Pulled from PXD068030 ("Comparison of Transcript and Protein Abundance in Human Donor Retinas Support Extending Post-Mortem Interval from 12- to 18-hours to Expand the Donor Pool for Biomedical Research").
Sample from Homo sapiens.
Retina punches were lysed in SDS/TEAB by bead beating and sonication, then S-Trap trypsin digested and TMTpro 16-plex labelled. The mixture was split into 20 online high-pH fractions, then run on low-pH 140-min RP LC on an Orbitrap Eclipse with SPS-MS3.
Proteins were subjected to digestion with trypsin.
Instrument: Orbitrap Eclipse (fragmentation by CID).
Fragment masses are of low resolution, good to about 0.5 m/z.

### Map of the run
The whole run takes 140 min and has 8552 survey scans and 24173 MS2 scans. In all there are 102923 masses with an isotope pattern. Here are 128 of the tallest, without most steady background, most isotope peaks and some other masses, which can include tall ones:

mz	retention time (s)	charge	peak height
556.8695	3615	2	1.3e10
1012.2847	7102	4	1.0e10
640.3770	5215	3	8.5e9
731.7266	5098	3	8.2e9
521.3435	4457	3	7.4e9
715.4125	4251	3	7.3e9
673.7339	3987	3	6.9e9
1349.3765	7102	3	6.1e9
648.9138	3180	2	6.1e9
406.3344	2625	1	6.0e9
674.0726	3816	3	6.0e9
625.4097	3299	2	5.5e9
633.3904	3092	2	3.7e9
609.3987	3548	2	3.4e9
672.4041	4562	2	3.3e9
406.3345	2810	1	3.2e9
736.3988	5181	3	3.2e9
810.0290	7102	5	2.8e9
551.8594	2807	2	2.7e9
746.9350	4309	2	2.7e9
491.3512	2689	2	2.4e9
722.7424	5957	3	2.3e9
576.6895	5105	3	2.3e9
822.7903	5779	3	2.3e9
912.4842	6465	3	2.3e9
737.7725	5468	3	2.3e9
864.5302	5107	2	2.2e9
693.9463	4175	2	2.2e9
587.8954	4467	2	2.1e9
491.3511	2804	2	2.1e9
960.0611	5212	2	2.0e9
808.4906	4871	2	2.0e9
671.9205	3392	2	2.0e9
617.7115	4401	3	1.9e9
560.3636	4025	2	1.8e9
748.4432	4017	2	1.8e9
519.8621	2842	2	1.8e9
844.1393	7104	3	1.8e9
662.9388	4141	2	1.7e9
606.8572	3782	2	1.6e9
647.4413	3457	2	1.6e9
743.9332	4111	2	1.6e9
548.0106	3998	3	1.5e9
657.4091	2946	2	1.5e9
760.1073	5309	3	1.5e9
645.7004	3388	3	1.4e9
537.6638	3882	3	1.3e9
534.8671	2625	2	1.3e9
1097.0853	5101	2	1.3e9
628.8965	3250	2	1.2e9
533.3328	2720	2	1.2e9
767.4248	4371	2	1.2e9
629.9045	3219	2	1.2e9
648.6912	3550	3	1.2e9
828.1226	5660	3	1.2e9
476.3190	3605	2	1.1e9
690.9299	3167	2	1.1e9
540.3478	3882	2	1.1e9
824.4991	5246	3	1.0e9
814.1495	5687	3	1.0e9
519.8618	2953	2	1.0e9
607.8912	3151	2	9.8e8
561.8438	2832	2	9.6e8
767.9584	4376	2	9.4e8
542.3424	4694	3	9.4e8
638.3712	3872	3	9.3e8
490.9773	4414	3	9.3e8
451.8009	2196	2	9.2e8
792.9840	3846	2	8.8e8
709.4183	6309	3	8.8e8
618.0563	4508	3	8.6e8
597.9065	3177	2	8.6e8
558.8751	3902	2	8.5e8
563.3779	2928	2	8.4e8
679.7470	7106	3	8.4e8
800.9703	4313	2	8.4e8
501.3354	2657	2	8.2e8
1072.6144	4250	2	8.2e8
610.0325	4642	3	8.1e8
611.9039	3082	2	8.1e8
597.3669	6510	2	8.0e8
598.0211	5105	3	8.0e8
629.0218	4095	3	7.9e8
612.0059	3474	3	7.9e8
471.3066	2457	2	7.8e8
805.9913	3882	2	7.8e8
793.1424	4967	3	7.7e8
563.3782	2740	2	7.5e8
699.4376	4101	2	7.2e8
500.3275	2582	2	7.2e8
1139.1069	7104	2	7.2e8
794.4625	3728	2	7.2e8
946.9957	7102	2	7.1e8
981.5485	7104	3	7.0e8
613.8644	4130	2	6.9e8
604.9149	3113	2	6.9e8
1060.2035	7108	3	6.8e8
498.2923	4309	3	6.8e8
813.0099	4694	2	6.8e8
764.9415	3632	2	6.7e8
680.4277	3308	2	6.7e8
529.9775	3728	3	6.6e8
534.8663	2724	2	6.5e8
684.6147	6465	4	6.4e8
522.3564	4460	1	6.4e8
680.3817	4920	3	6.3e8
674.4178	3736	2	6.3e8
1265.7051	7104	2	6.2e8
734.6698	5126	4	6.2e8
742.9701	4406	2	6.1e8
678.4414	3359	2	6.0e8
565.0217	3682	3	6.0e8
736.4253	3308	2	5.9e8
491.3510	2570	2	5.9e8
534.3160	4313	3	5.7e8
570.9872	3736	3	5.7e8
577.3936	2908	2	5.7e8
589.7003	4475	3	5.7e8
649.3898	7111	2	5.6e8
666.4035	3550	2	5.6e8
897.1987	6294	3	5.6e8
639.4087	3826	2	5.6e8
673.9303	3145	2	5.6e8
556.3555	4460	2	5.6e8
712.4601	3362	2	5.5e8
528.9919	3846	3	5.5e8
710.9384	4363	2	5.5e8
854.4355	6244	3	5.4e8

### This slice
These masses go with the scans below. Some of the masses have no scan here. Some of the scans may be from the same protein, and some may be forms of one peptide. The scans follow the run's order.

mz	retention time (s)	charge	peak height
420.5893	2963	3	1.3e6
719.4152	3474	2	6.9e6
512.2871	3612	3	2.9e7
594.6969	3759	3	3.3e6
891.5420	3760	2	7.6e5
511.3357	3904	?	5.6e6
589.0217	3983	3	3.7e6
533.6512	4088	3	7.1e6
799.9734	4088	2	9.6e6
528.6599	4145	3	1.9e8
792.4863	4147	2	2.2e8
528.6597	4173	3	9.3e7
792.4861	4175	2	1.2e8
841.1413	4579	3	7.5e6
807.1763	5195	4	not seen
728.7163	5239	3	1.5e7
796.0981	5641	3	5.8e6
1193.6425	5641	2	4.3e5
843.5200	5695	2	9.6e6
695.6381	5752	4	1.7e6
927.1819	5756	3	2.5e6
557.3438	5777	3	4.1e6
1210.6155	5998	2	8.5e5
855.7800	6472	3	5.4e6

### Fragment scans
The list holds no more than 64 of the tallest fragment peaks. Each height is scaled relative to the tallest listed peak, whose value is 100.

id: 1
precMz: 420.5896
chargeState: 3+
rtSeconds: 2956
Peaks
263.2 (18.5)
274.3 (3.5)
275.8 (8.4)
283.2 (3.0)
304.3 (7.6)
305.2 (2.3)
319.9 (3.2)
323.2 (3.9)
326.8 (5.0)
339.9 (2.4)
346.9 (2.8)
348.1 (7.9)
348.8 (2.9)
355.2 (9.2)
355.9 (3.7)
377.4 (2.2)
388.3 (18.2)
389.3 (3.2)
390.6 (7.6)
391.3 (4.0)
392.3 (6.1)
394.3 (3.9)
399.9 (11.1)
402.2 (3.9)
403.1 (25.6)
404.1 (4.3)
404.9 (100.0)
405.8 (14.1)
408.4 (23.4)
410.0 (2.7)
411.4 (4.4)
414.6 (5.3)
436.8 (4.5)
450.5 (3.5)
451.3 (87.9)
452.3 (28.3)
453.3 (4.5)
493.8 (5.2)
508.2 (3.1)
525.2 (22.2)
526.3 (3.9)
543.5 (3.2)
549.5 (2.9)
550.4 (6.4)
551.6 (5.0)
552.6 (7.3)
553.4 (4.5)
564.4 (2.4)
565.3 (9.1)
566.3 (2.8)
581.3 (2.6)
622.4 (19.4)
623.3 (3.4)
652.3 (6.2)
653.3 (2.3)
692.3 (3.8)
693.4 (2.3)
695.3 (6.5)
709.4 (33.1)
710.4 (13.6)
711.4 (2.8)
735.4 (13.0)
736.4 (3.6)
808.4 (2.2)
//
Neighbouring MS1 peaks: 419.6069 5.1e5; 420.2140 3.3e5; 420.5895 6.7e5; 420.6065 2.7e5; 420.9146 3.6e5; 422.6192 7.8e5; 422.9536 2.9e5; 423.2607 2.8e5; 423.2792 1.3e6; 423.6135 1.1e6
Top hit: (tmtpro)-FLGLHNVR
Posterior probability: 0.99
Competing matches: n/a
Source protein: Aspartate--tRNA ligase, cytoplasmic (DARS1, P14868)
Peak annotations:
263.2 → y4^2+
388.3 → y3
389.3 → y3 13C
404.9 → y7^2+
493.8 → b6^2+
525.2 → y4
526.3 → y4 13C
565.3 → b2
566.3 → b2 13C
622.4 → b3
623.3 → b3 13C
695.3 → y6
735.4 → b4
736.4 → b4 13C
808.4 → y7

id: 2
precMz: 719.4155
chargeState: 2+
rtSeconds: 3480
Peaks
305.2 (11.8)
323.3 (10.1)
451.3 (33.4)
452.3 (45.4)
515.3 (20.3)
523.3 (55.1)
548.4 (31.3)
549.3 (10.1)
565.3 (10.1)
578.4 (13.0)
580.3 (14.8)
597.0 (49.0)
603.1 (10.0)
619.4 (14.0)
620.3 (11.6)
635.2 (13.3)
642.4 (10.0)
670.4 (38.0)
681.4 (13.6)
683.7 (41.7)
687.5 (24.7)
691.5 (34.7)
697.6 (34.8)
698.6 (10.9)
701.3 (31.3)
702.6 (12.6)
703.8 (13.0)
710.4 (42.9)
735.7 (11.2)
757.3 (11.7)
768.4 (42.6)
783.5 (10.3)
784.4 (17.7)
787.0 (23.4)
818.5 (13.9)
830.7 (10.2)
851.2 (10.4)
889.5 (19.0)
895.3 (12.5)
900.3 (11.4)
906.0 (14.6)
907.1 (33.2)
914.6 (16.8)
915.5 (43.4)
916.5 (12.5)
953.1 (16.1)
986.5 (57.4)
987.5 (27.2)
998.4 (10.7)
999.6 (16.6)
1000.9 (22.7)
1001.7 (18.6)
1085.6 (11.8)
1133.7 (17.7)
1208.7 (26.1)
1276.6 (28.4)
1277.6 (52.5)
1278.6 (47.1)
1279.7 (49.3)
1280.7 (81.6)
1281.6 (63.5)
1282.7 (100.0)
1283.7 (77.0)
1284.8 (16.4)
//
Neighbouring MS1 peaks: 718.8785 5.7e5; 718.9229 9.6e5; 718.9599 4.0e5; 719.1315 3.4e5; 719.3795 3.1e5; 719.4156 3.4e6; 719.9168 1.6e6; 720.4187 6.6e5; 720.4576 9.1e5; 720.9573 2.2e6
Top hit: (tmtpro)-FAFSTEK(tmtpro)
Posterior probability: 0.99
Competing matches: n/a
Source protein: Protein AHNAK2 (AHNAK2, Q8IVF2)
Peak annotations:
451.3 → y1
452.3 → b1
523.3 → b2
580.3 → y2
642.4 → a3
670.4 → b3
681.4 → y3
710.4 → precursor-18^2+
757.3 → b4
768.4 → y4
915.5 → y5
916.5 → y5 13C
986.5 → y6

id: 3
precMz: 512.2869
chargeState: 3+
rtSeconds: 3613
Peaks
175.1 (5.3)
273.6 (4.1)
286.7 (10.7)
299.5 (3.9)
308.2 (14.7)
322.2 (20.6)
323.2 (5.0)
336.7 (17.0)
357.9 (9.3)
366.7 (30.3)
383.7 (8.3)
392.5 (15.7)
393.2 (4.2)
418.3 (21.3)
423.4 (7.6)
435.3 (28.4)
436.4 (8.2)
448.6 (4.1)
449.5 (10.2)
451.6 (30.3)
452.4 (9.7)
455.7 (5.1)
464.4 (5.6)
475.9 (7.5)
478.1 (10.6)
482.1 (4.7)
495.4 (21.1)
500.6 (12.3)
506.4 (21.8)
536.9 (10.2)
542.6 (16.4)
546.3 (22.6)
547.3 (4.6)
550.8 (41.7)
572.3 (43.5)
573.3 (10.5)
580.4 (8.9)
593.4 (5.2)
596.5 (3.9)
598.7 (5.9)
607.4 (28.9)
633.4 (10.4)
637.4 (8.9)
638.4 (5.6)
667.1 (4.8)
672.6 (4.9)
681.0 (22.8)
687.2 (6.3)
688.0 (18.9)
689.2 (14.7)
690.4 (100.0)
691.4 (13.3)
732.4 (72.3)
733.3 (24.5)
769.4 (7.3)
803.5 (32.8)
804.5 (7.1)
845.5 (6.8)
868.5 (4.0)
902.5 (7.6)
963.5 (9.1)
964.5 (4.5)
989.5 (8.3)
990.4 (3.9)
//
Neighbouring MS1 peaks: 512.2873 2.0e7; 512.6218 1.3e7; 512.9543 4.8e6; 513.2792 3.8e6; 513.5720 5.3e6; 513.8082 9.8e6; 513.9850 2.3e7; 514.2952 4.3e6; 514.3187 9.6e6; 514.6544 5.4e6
Top hit: (tmtpro)-LQSGIC(cam)HLFR
Posterior probability: 0.99
Competing matches: n/a
Source protein: Aspartate--tRNA ligase, cytoplasmic (DARS1, P14868)
Peak annotations:
175.1 → y1
286.7 → y4^2+
322.2 → y2
366.7 → y5^2+
418.3 → b1
423.4 → y6^2+
435.3 → y3
436.4 → y3 13C
451.6 → y7^2+
495.4 → y8^2+
506.4 → precursor-18^3+
546.3 → b2
547.3 → b2 13C
550.8 → b7^2+
572.3 → y4
573.3 → y4 13C
607.4 → b8^2+
633.4 → b3
681.0 → b9^2+
690.4 → b4
691.4 → b4 13C
732.4 → y5
733.3 → y5 13C
803.5 → b5
804.5 → b5 13C
845.5 → y6
902.5 → y7
963.5 → b6
964.5 → b6 13C
989.5 → y8
990.4 → y8 13C

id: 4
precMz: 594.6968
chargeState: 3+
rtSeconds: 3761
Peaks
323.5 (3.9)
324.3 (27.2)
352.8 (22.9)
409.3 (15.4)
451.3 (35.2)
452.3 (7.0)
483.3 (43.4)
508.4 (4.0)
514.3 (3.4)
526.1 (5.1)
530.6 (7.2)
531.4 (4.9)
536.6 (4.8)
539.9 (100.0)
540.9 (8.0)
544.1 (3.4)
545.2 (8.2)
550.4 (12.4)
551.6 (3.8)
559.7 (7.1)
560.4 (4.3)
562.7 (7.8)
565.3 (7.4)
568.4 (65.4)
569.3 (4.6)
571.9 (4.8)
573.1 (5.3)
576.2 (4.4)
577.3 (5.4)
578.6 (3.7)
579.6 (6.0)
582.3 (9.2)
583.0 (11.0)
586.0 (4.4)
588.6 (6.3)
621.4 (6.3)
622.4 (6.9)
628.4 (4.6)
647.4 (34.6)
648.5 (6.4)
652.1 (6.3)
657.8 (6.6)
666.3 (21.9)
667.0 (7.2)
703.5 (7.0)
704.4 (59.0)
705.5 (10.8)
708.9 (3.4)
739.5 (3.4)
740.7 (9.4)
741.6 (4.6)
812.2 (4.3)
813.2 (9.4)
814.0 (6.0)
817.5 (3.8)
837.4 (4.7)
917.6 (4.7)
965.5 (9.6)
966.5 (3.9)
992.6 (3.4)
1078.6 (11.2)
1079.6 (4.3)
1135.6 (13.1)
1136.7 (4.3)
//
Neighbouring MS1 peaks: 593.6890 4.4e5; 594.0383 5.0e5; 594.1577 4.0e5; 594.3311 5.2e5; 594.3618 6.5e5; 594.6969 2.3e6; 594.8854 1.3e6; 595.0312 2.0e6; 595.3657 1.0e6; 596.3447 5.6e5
Top hit: (tmtpro)-FAVTNQIGPVK(tmtpro)
Posterior probability: 0.99
Competing matches: n/a
Source protein: Nidogen-2 (NID2, Q14112)
Peak annotations:
324.3 → y3^2+
352.8 → y4^2+
409.3 → y5^2+
451.3 → y1
483.3 → b6^2+
539.9 → b7^2+
550.4 → y2
568.4 → b8^2+
622.4 → b3
647.4 → y3
648.5 → y3 13C
666.3 → b10^2+ or y10^2+
704.4 → y4
705.5 → y4 13C
817.5 → y5
837.4 → b5
965.5 → b6
966.5 → b6 13C
1078.6 → b7
1079.6 → b7 13C
1135.6 → b8
1136.7 → b8 13C

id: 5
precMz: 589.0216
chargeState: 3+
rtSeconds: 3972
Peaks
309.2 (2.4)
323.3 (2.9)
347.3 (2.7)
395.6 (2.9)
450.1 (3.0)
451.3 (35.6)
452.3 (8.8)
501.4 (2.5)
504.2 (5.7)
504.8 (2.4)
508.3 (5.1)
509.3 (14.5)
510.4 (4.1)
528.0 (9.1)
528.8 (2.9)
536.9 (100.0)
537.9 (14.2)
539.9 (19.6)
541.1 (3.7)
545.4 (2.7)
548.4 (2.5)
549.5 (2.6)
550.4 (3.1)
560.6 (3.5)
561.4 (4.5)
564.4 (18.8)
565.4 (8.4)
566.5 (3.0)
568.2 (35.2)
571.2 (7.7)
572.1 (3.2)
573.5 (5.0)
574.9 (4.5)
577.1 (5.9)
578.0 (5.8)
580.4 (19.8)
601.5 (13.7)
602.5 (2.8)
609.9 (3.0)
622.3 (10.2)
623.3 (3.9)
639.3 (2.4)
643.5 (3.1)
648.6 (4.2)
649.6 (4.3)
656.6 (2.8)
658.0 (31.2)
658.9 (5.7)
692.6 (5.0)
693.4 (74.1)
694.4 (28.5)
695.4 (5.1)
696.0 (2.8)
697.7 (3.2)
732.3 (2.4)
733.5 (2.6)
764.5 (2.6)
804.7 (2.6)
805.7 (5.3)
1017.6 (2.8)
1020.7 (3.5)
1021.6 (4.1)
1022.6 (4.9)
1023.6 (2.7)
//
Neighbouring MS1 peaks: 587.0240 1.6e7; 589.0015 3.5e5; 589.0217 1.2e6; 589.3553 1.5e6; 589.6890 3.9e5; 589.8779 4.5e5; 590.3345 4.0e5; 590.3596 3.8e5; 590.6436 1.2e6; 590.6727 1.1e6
Top hit: (tmtpro)-FQIPPNAELK(tmtpro)
Posterior probability: 0.99
Competing matches: n/a
Source protein: Peptidyl-prolyl cis-trans isomerase FKBP4 (FKBP4, Q02790)
Peak annotations:
451.3 → y1
528.0 → b7-18^2+ or y7-18^2+
536.9 → y7^2+ or b7^2+
564.4 → y2
565.4 → y2 13C
580.4 → b2
601.5 → b8^2+
658.0 → b9^2+
693.4 → y3 or b3
764.5 → y4

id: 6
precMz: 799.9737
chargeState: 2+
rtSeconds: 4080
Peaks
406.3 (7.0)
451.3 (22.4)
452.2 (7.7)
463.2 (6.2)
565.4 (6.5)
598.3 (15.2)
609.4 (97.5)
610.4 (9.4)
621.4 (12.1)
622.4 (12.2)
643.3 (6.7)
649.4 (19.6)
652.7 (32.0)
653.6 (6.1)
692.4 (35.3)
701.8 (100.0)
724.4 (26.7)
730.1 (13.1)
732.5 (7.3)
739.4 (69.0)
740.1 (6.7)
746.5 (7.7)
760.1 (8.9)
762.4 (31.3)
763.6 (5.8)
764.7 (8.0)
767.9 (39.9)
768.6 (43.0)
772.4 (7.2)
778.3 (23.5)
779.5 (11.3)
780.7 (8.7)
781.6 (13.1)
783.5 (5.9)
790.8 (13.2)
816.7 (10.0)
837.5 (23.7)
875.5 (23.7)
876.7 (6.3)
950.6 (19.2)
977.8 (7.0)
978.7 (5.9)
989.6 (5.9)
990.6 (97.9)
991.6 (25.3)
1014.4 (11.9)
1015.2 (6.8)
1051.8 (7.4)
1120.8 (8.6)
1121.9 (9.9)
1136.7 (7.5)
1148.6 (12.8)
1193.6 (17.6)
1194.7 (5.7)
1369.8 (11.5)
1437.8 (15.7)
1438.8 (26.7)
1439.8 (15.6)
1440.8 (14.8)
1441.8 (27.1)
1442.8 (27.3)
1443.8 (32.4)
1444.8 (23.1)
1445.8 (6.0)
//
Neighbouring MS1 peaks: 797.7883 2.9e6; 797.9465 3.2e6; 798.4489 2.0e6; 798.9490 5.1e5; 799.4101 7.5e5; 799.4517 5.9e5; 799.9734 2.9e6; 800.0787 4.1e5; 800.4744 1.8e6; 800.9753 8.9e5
Top hit: (tmtpro)-TGWLLDGTK(tmtpro)
Posterior probability: 0.99
Competing matches: n/a
Source protein: Peptidyl-prolyl cis-trans isomerase FKBP4 (FKBP4, Q02790)
Peak annotations:
406.3 → b1
451.3 → y1
452.2 → y1 13C
463.2 → b2
609.4 → y3
610.4 → y3 13C
621.4 → a3
649.4 → b3
724.4 → y4
762.4 → b4
763.6 → b4 13C
790.8 → precursor-18^2+
837.5 → y5
875.5 → b5
876.7 → b5 13C
950.6 → y6
990.6 → b6
991.6 → b6 13C
1136.7 → y7
1148.6 → b8
1193.6 → y8
1194.7 → y8 13C

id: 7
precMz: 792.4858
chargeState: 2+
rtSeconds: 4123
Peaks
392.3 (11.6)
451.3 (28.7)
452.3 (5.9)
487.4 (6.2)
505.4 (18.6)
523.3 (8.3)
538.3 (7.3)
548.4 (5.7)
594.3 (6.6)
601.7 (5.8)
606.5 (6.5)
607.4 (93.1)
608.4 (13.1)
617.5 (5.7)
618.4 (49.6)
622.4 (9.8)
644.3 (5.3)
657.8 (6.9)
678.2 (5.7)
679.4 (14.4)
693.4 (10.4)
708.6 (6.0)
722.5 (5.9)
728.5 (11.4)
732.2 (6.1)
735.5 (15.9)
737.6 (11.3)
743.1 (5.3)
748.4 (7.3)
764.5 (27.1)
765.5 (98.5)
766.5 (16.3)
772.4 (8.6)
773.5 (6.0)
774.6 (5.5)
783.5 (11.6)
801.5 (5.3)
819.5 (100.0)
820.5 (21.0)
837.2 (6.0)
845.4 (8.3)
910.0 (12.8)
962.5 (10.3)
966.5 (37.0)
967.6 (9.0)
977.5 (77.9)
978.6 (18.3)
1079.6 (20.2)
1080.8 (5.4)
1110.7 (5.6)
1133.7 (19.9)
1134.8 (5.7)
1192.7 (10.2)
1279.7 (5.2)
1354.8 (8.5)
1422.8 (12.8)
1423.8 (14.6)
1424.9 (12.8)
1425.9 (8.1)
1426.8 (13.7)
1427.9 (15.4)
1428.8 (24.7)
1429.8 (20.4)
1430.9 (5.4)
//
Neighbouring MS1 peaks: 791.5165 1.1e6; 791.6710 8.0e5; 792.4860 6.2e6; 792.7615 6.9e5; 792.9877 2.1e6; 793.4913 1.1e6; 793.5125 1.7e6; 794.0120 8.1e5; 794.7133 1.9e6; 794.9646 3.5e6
Top hit: (tmtpro)-SILFPN(deam)GVK(tmtpro)
Posterior probability: 0.99
Competing matches: n/a
Source protein: Interphotoreceptor matrix proteoglycan 2 (IMPG2, Q9BZV3)
Peak annotations:
392.3 → b1
451.3 → y1
452.3 → y1 13C
487.4 → b2-18
505.4 → b2
607.4 → y3
608.4 → y3 13C
618.4 → b3
722.5 → y4
765.5 → b4
766.5 → b4 13C
783.5 → precursor-18^2+
801.5 → y5-18
819.5 → y5
820.5 → y5 13C
966.5 → y6
967.6 → y6 13C
977.5 → b6
978.6 → b6 13C
1079.6 → y7
1080.8 → y7 13C
1133.7 → b8
1134.8 → b8 13C
1192.7 → y8

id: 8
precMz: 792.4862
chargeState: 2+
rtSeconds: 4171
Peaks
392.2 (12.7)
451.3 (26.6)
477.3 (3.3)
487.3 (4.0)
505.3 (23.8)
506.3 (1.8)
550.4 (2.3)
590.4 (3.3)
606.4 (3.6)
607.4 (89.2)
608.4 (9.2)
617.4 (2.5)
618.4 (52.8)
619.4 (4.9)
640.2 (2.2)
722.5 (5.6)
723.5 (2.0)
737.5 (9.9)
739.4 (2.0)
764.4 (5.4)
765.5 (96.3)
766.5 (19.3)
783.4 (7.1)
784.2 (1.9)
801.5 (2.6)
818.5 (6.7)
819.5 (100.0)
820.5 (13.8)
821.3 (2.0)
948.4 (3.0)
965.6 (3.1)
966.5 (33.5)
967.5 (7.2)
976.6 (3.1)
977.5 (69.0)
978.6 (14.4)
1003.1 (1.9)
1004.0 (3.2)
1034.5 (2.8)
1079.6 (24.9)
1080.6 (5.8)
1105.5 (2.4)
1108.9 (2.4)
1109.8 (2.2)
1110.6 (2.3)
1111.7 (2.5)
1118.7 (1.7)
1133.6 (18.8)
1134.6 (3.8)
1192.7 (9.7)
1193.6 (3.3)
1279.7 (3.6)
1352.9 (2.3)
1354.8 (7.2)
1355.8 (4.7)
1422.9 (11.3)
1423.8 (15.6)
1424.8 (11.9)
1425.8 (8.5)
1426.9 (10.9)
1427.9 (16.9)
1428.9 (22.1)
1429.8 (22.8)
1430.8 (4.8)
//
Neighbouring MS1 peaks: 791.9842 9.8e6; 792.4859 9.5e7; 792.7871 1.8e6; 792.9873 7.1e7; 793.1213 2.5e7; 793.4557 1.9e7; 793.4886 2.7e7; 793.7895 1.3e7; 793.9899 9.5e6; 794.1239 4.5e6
Same precursor as scan 7. Recurring here: that scan's b8, y1, y3, y4, y5, y6, y7 and y8.
Top hit: (tmtpro)-SILFPN(deam)GVK(tmtpro)
Posterior probability: 0.99
Competing matches: n/a
Source protein: Interphotoreceptor matrix proteoglycan 2 (IMPG2, Q9BZV3)
Peak annotations:
392.2 → b1
451.3 → y1
477.3 → a2
487.3 → b2-18
505.3 → b2
506.3 → b2 13C
550.4 → y2
607.4 → y3
608.4 → y3 13C
618.4 → b3
619.4 → b3 13C
722.5 → y4
723.5 → y4 13C
737.5 → a4
765.5 → b4
766.5 → b4 13C
783.4 → precursor-18^2+
801.5 → y5-18
819.5 → y5
820.5 → y5 13C
966.5 → y6
967.5 → y6 13C
977.5 → b6
978.6 → b6 13C
1034.5 → b7
1079.6 → y7
1080.6 → y7 13C
1133.6 → b8
1134.6 → b8 13C
1192.7 → y8
1193.6 → y8 13C

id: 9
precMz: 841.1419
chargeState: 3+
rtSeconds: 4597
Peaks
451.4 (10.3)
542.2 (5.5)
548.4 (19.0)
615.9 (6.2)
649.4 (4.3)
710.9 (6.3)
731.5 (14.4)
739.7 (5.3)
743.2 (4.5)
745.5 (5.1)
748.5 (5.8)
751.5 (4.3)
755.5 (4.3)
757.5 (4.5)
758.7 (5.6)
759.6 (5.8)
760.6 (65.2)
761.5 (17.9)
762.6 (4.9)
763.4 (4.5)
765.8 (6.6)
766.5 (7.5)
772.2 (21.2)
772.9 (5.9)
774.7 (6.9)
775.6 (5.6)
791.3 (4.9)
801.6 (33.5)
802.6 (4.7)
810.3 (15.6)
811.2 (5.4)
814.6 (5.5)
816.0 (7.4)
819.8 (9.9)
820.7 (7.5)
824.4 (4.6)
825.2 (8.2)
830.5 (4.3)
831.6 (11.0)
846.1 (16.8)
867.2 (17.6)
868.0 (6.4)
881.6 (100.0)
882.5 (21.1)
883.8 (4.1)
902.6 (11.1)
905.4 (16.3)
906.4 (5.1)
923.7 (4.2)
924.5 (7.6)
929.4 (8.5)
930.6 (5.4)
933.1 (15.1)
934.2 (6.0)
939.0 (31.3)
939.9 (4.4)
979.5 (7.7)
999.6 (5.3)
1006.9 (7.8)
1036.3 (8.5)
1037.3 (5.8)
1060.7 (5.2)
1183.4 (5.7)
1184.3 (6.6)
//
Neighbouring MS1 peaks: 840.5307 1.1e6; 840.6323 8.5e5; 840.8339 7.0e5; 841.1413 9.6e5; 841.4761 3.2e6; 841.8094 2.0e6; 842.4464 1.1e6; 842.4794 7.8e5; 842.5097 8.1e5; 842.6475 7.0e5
Top hit: (tmtpro)-VGADLSHVFC(cam)ASAAAPVIK(tmtpro)
Posterior probability: 0.99
Competing matches: n/a
Source protein: ATP-dependent (S)-NAD(P)H-hydrate dehydratase (NAXD, Q8IW45)
Peak annotations:
451.4 → y1
615.9 → b9^2+
731.5 → b11^2+
760.6 → y4
761.5 → y4 13C
801.6 → b13-18^2+
810.3 → b13^2+
831.6 → y5
846.1 → b14^2+
881.6 → b15^2+ or y14^2+
902.6 → y6
1036.3 → b18^2+
1060.7 → y8

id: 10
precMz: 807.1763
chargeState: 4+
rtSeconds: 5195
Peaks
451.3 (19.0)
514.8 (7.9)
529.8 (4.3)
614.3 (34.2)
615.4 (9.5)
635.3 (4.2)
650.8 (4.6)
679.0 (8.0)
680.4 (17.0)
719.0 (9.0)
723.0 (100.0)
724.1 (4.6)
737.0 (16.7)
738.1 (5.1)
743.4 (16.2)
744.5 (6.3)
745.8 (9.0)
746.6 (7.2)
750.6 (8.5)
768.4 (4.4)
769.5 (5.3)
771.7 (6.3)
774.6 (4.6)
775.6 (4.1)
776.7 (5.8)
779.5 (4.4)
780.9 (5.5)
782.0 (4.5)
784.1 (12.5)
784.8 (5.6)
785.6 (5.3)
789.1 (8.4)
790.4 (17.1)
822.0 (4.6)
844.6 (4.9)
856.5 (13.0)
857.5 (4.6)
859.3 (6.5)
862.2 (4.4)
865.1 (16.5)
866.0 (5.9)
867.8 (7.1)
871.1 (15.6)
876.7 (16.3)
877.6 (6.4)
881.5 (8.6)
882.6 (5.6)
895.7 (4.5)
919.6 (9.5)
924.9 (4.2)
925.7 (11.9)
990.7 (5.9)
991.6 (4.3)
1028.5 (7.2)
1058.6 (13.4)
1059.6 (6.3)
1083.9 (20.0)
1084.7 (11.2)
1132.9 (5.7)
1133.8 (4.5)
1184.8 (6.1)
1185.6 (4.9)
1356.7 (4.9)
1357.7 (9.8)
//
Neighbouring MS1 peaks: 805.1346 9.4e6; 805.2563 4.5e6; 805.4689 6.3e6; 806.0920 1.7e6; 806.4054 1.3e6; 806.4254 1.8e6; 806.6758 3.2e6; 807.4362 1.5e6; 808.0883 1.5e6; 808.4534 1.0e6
Top hit: (tmtpro)-VTNMMFSEDLFNK(tmtpro)N(deam)SLEYK(tmtpro) selected as M+2
Posterior probability: 0.55
Competing matches: (tmtpro)-VTNMMFSEDLFN(deam)K(tmtpro)NSLEYK(tmtpro) selected as M+2 0.35
Source protein: Interphotoreceptor matrix proteoglycan 2 (IMPG2, Q9BZV3)
Peak annotations, assuming the first:
451.3 → y1
529.8 → y6^2+
614.3 → y2
615.4 → y2 13C
680.4 → b9^2+
723.0 → b13^3+
737.0 → b10^2+
743.4 → y3
744.5 → y3 13C
750.6 → b4
856.5 → y4
857.5 → y4 13C
876.7 → y9^2+
881.5 → b5
882.6 → b5 13C
990.7 → y11^2+
1028.5 → b6
1058.6 → y6
1059.6 → y6 13C
1083.9 → b13^2+
1184.8 → b15^2+

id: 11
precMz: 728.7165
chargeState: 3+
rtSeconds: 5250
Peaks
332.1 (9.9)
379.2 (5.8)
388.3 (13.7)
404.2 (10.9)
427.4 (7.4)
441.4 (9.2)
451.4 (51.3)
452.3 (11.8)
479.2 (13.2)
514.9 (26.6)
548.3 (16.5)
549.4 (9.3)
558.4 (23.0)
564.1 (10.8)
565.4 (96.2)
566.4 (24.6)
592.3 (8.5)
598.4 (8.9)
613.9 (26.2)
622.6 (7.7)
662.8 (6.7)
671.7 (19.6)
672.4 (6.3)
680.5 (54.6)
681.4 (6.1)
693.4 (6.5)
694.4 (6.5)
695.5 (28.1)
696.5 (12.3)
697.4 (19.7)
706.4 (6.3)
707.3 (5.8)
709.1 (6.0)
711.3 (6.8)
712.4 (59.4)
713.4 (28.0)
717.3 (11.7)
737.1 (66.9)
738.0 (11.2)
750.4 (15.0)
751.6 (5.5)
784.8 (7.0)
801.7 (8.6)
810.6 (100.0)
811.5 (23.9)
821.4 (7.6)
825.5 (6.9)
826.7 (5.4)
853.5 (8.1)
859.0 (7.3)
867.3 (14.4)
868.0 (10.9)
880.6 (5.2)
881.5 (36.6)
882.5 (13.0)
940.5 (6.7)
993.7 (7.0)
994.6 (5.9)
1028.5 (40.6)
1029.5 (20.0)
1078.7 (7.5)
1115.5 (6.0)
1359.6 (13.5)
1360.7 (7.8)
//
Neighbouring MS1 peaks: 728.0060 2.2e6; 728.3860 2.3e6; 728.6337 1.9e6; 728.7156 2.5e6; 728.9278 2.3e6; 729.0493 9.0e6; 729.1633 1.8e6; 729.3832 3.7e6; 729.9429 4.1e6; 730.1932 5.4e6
Top hit: (tmtpro)-VTNMMFSEDLFNK(tmtpro)
Posterior probability: 0.99
Competing matches: n/a
Source protein: Interphotoreceptor matrix proteoglycan 2 (IMPG2, Q9BZV3)
Peak annotations:
404.2 → b1
441.4 → b5^2+
451.4 → y1
452.3 → y1 13C
514.9 → b6^2+
548.3 → y2-17
558.4 → b7^2+
565.4 → y2
566.4 → y2 13C
613.9 → b8-18^2+
680.5 → b9^2+
694.4 → y3-18
695.5 → y3-17
696.5 → y3-17 13C
709.1 → y9-18^2+
712.4 → y3
713.4 → y3 13C
737.1 → b10^2+
750.4 → b4
801.7 → b11-18^2+
810.6 → b11^2+
825.5 → y4
853.5 → a5
867.3 → b12^2+
881.5 → b5
882.5 → b5 13C
940.5 → y5
1028.5 → b6
1029.5 → b6 13C
1115.5 → b7
1359.6 → b9
1360.7 → b9 13C

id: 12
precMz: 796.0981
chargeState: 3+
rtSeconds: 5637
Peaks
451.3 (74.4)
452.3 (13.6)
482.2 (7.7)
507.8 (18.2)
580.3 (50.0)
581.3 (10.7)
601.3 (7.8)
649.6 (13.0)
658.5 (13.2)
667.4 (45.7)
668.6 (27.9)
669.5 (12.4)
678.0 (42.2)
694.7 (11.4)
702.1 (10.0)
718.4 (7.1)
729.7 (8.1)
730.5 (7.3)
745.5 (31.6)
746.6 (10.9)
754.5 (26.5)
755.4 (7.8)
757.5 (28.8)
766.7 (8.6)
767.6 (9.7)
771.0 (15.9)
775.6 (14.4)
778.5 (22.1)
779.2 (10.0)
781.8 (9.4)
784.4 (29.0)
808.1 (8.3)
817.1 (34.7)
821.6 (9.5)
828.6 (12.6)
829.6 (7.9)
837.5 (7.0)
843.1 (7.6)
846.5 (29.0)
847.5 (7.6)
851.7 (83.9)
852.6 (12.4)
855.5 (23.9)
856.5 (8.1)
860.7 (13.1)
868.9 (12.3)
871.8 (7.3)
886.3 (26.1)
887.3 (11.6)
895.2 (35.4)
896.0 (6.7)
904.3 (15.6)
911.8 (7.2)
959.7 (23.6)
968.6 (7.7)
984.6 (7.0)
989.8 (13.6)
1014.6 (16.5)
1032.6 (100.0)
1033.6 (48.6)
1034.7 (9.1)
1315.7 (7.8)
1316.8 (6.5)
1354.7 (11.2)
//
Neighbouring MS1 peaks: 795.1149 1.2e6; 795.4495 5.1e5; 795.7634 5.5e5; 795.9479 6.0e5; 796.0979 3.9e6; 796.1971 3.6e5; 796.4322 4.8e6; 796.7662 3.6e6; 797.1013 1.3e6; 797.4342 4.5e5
Top hit: (tmtpro)-VDLITWPWSETSSEK(tmtpro)
Posterior probability: 0.99
Competing matches: n/a
Source protein: Interphotoreceptor matrix proteoglycan 2 (IMPG2, Q9BZV3)
Peak annotations:
451.3 → y1
452.3 → y1 13C
580.3 → y2
581.3 → y2 13C
649.6 → b8-18^2+
658.5 → b8^2+
667.4 → y3
678.0 → y9^2+
702.1 → b9^2+
745.5 → b4
746.6 → b4 13C
754.5 → y4
755.4 → y4 13C
757.5 → b10-18^2+
766.7 → b10^2+
771.0 → y10^2+
808.1 → b11-18^2+
817.1 → b11^2+
821.6 → y11^2+
828.6 → b5-18
829.6 → b5-18 13C
837.5 → y5-18
846.5 → b5
847.5 → b5 13C
851.7 → b12-18^2+
855.5 → y5
856.5 → y5 13C
860.7 → b12^2+
895.2 → b13-18^2+
904.3 → b13^2+
959.7 → b14-18^2+
968.6 → b14^2+
984.6 → y6
1014.6 → b6-18
1032.6 → b6
1033.6 → b6 13C
1315.7 → b8
1316.8 → b8 13C
1354.7 → y9

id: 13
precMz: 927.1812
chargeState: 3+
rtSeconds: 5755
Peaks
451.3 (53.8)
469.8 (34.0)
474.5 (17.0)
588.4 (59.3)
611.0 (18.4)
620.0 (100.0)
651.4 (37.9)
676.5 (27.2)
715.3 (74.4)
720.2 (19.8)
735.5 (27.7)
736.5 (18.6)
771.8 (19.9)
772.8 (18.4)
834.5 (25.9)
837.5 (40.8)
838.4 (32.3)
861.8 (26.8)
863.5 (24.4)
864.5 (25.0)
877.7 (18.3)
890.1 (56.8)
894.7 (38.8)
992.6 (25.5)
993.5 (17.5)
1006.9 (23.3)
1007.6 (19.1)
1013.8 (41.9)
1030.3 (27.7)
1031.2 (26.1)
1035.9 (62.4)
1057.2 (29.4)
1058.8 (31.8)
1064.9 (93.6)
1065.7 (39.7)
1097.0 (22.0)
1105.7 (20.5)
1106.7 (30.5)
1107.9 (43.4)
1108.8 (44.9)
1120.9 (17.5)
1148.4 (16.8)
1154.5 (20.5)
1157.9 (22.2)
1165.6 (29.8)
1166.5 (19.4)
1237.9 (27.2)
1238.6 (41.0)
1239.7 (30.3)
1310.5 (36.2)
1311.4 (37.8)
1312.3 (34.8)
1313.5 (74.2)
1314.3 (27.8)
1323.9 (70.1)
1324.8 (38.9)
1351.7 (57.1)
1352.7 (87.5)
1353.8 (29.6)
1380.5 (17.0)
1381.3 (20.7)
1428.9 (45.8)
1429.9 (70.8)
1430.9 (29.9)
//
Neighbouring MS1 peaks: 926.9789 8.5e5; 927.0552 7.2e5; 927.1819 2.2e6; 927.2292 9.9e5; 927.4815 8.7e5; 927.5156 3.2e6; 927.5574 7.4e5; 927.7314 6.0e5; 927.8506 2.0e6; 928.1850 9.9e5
Top hit: (tmtpro)-AC(cam)DSVTSNVLPLLLEQFHK(tmtpro)
Posterior probability: 0.99
Competing matches: n/a
Source protein: MMS19 nucleotide excision repair protein homolog (MMS19, Q96T76)
Peak annotations:
451.3 → y1
588.4 → y2
611.0 → b9-18^2+
620.0 → b9^2+
651.4 → b3
676.5 → b10^2+
715.3 → y9^2+
735.5 → y3
771.8 → y10^2+
837.5 → b5
863.5 → y4
894.7 → b14^2+
992.6 → y5
993.5 → y5 13C
1097.0 → b17^2+
1105.7 → y6
1165.6 → b18^2+
1238.6 → b9
1239.7 → b9 13C
1351.7 → b10
1428.9 → y9

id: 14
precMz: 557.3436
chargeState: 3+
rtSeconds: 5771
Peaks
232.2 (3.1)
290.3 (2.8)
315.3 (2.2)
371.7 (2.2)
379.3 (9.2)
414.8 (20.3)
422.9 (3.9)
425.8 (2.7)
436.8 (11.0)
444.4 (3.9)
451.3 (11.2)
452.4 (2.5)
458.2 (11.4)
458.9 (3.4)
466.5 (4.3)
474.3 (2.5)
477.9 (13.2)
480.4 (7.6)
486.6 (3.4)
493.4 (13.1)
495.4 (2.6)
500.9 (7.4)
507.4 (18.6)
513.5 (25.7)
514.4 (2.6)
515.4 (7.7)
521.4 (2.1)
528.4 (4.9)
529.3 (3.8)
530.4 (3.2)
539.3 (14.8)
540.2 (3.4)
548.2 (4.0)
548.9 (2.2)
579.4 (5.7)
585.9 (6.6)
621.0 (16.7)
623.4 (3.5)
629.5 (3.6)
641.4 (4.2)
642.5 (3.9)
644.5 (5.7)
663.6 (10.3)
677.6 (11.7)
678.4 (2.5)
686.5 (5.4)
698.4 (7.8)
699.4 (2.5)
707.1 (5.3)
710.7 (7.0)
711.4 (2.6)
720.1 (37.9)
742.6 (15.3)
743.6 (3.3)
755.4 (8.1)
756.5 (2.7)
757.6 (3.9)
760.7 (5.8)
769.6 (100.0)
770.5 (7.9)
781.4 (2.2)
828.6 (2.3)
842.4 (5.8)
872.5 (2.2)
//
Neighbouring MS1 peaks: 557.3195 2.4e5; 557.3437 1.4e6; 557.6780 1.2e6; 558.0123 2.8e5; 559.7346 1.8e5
Top hit: (tmtpro)-LIILASGGPQALVN
Posterior probability: 0.90
Competing matches: n/a
Source protein: Catenin beta-1 (CTNNB1, P35222)
Peak annotations:
232.2 → y2
379.3 → b4^2+
414.8 → b5^2+
477.9 → b7-18^2+
513.5 → b2-18
514.4 → b2-18 13C
641.4 → y6
644.5 → b3
663.6 → b11^2+
698.4 → y7
699.4 → y7 13C
720.1 → b12^2+
755.4 → y8
756.5 → y8 13C
757.6 → b4
769.6 → b13^2+
828.6 → b5
842.4 → y9

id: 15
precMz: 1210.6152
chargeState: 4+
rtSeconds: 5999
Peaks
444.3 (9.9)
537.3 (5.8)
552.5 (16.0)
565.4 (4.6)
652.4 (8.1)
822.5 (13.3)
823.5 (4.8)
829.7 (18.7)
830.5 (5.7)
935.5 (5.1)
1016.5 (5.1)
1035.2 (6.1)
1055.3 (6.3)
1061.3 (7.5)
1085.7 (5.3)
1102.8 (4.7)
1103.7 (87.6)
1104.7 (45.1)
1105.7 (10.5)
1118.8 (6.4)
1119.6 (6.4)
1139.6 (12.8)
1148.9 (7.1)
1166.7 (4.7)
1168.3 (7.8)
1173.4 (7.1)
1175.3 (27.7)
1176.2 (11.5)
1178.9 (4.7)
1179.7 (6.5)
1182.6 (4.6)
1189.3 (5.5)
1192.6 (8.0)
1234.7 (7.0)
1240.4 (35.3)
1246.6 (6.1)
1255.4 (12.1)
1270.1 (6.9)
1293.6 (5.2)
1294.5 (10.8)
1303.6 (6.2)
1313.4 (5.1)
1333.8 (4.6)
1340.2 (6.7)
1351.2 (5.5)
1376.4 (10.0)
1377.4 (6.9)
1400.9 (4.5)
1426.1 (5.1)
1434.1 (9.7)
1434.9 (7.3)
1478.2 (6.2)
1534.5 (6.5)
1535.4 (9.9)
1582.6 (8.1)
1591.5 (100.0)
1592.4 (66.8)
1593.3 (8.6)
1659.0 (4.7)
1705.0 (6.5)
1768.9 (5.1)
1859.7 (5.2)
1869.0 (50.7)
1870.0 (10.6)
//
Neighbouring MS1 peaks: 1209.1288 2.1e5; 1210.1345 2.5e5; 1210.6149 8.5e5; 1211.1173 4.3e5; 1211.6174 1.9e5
Top hit: (tmtpro)-NFVENFC(cam)AITGQSLNHVLC(cam)NQDSDLPEGATVPALGLSNK(tmtpro) selected as M+1
Posterior probability: 0.25
Competing matches: (tmtpro)-NFVENFC(cam)AITGQSLNHVLC(cam)N(deam)QDSDLPEGATVPALGLSNK(tmtpro) 0.15; (tmtpro)-NFVENFC(cam)AITGQSLN(deam)HVLC(cam)NQDSDLPEGATVPALGLSNK(tmtpro) 0.15; (tmtpro)-NFVEN(deam)FC(cam)AITGQSLNHVLC(cam)NQDSDLPEGATVPALGLSNK(tmtpro) 0.10
Source protein: Elongator complex protein 2 (ELP2, Q6IA86), if the peptide is right
Peak annotations, assuming the first:
552.5 → y8^2+
565.4 → y2
652.4 → y3
822.5 → y5
823.5 → y5 13C
829.7 → y14^2+
935.5 → y6
1085.7 → y8-18
1103.7 → y8
1104.7 → y8 13C
1118.8 → b17^2+
1175.3 → b18^2+
1255.4 → b19^2+
1376.4 → b21^2+
1434.1 → b22^2+
1582.6 → b25-18^2+ or b25-17^2+
1591.5 → b25^2+

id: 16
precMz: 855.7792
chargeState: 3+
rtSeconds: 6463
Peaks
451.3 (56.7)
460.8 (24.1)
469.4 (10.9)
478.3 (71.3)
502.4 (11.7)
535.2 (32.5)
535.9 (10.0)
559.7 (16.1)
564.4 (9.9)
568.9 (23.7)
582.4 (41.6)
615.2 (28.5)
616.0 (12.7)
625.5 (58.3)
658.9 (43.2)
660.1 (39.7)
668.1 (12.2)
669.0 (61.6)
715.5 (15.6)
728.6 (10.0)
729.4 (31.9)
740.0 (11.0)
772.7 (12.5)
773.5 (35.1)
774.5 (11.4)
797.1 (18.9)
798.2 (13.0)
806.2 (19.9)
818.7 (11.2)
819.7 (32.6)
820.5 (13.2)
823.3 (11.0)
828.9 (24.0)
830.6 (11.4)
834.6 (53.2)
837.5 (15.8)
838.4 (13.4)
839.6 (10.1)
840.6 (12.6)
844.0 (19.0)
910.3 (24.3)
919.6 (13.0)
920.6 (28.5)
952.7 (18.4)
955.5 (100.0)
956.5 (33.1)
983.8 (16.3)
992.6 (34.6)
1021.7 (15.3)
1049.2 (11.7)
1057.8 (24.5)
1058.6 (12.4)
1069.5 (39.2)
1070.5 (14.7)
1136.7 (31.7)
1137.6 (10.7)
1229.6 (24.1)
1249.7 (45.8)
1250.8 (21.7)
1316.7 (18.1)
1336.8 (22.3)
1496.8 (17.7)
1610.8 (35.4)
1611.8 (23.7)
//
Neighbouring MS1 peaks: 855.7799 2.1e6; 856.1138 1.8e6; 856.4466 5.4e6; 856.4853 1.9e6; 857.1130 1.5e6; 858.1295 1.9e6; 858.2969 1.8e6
Top hit: (tmtpro)-LLELFTDLSC(cam)NPEM(ox)MK(tmtpro)
Posterior probability: 0.99
Competing matches: n/a
Source protein: BRO1 domain-containing protein BROX (BROX, Q5VW32)
Peak annotations:
451.3 → y1
478.3 → y5^2+
535.2 → y6^2+
564.4 → y2-18
568.9 → b7^2+
582.4 → y2
625.5 → b8^2+
658.9 → y8^2+
669.0 → b9^2+
715.5 → y9^2+
729.4 → y3
740.0 → b10-18^2+
773.5 → b4
774.5 → b4 13C
797.1 → b11-18^2+
806.2 → b11^2+
823.3 → y11^2+
920.6 → b5
955.5 → y5
956.5 → y5 13C
992.6 → b14^2+
1021.7 → b6
1049.2 → b15-18^2+
1069.5 → y6
1070.5 → y6 13C
1136.7 → b7
1137.6 → b7 13C
1229.6 → y7
1249.7 → b8
1250.8 → b8 13C
1316.7 → y8
1336.8 → b9
1496.8 → b10
1610.8 → b11
1611.8 → b11 13C

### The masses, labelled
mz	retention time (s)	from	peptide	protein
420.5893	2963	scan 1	(tmtpro)-FLGLHNVR	DARS1
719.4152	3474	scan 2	(tmtpro)-FAFSTEK(tmtpro)	AHNAK2
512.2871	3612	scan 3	(tmtpro)-LQSGIC(cam)HLFR	DARS1
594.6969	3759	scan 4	(tmtpro)-FAVTNQIGPVK(tmtpro)	NID2
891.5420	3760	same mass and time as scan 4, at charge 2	(tmtpro)-FAVTNQIGPVK(tmtpro)	NID2
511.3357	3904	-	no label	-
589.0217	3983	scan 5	(tmtpro)-FQIPPNAELK(tmtpro)	FKBP4
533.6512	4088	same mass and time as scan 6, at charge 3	(tmtpro)-TGWLLDGTK(tmtpro)	FKBP4
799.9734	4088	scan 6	(tmtpro)-TGWLLDGTK(tmtpro)	FKBP4
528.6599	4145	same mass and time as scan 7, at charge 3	(tmtpro)-SILFPN(deam)GVK(tmtpro)	IMPG2
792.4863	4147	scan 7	(tmtpro)-SILFPN(deam)GVK(tmtpro)	IMPG2
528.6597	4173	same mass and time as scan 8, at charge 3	(tmtpro)-SILFPN(deam)GVK(tmtpro)	IMPG2
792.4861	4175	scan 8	(tmtpro)-SILFPN(deam)GVK(tmtpro)	IMPG2
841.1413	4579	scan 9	(tmtpro)-VGADLSHVFC(cam)ASAAAPVIK(tmtpro)	NAXD
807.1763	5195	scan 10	(tmtpro)-VTNMMFSEDLFNK(tmtpro)N(deam)SLEYK(tmtpro) selected as M+2 (uncertain)	IMPG2
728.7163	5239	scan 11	(tmtpro)-VTNMMFSEDLFNK(tmtpro)	IMPG2
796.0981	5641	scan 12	(tmtpro)-VDLITWPWSETSSEK(tmtpro)	IMPG2
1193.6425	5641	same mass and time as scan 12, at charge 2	(tmtpro)-VDLITWPWSETSSEK(tmtpro)	IMPG2
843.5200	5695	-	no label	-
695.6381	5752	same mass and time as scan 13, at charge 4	(tmtpro)-AC(cam)DSVTSNVLPLLLEQFHK(tmtpro)	MMS19
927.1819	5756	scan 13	(tmtpro)-AC(cam)DSVTSNVLPLLLEQFHK(tmtpro)	MMS19
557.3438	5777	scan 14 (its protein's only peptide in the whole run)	(tmtpro)-LIILASGGPQALVN	CTNNB1 (rests on one peptide)
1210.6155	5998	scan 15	(tmtpro)-NFVENFC(cam)AITGQSLNHVLC(cam)NQDSDLPEGATVPALGLSNK(tmtpro) selected as M+1 (only a guess)	ELP2, if the peptide is right
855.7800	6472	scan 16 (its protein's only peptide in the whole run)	(tmtpro)-LLELFTDLSC(cam)NPEM(ox)MK(tmtpro)	BROX (rests on one peptide)

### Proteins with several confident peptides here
- Scans 1 and 3: 2 peptides of Aspartate--tRNA ligase, cytoplasmic (DARS1, P14868). These scans cover residues 198-207 and 480-487 of its 501 residues.
- Scans 5 and 6: 2 peptides of Peptidyl-prolyl cis-trans isomerase FKBP4 (FKBP4, Q02790). These scans cover residues 58-66 and 235-244 of its 459 residues.
- Scans 7, 8, 10, 11 and 12: 4 peptides of Interphotoreceptor matrix proteoglycan 2 (IMPG2, Q9BZV3). These scans cover residues 82-90, 609-623 and 907-925 of its 1241 residues.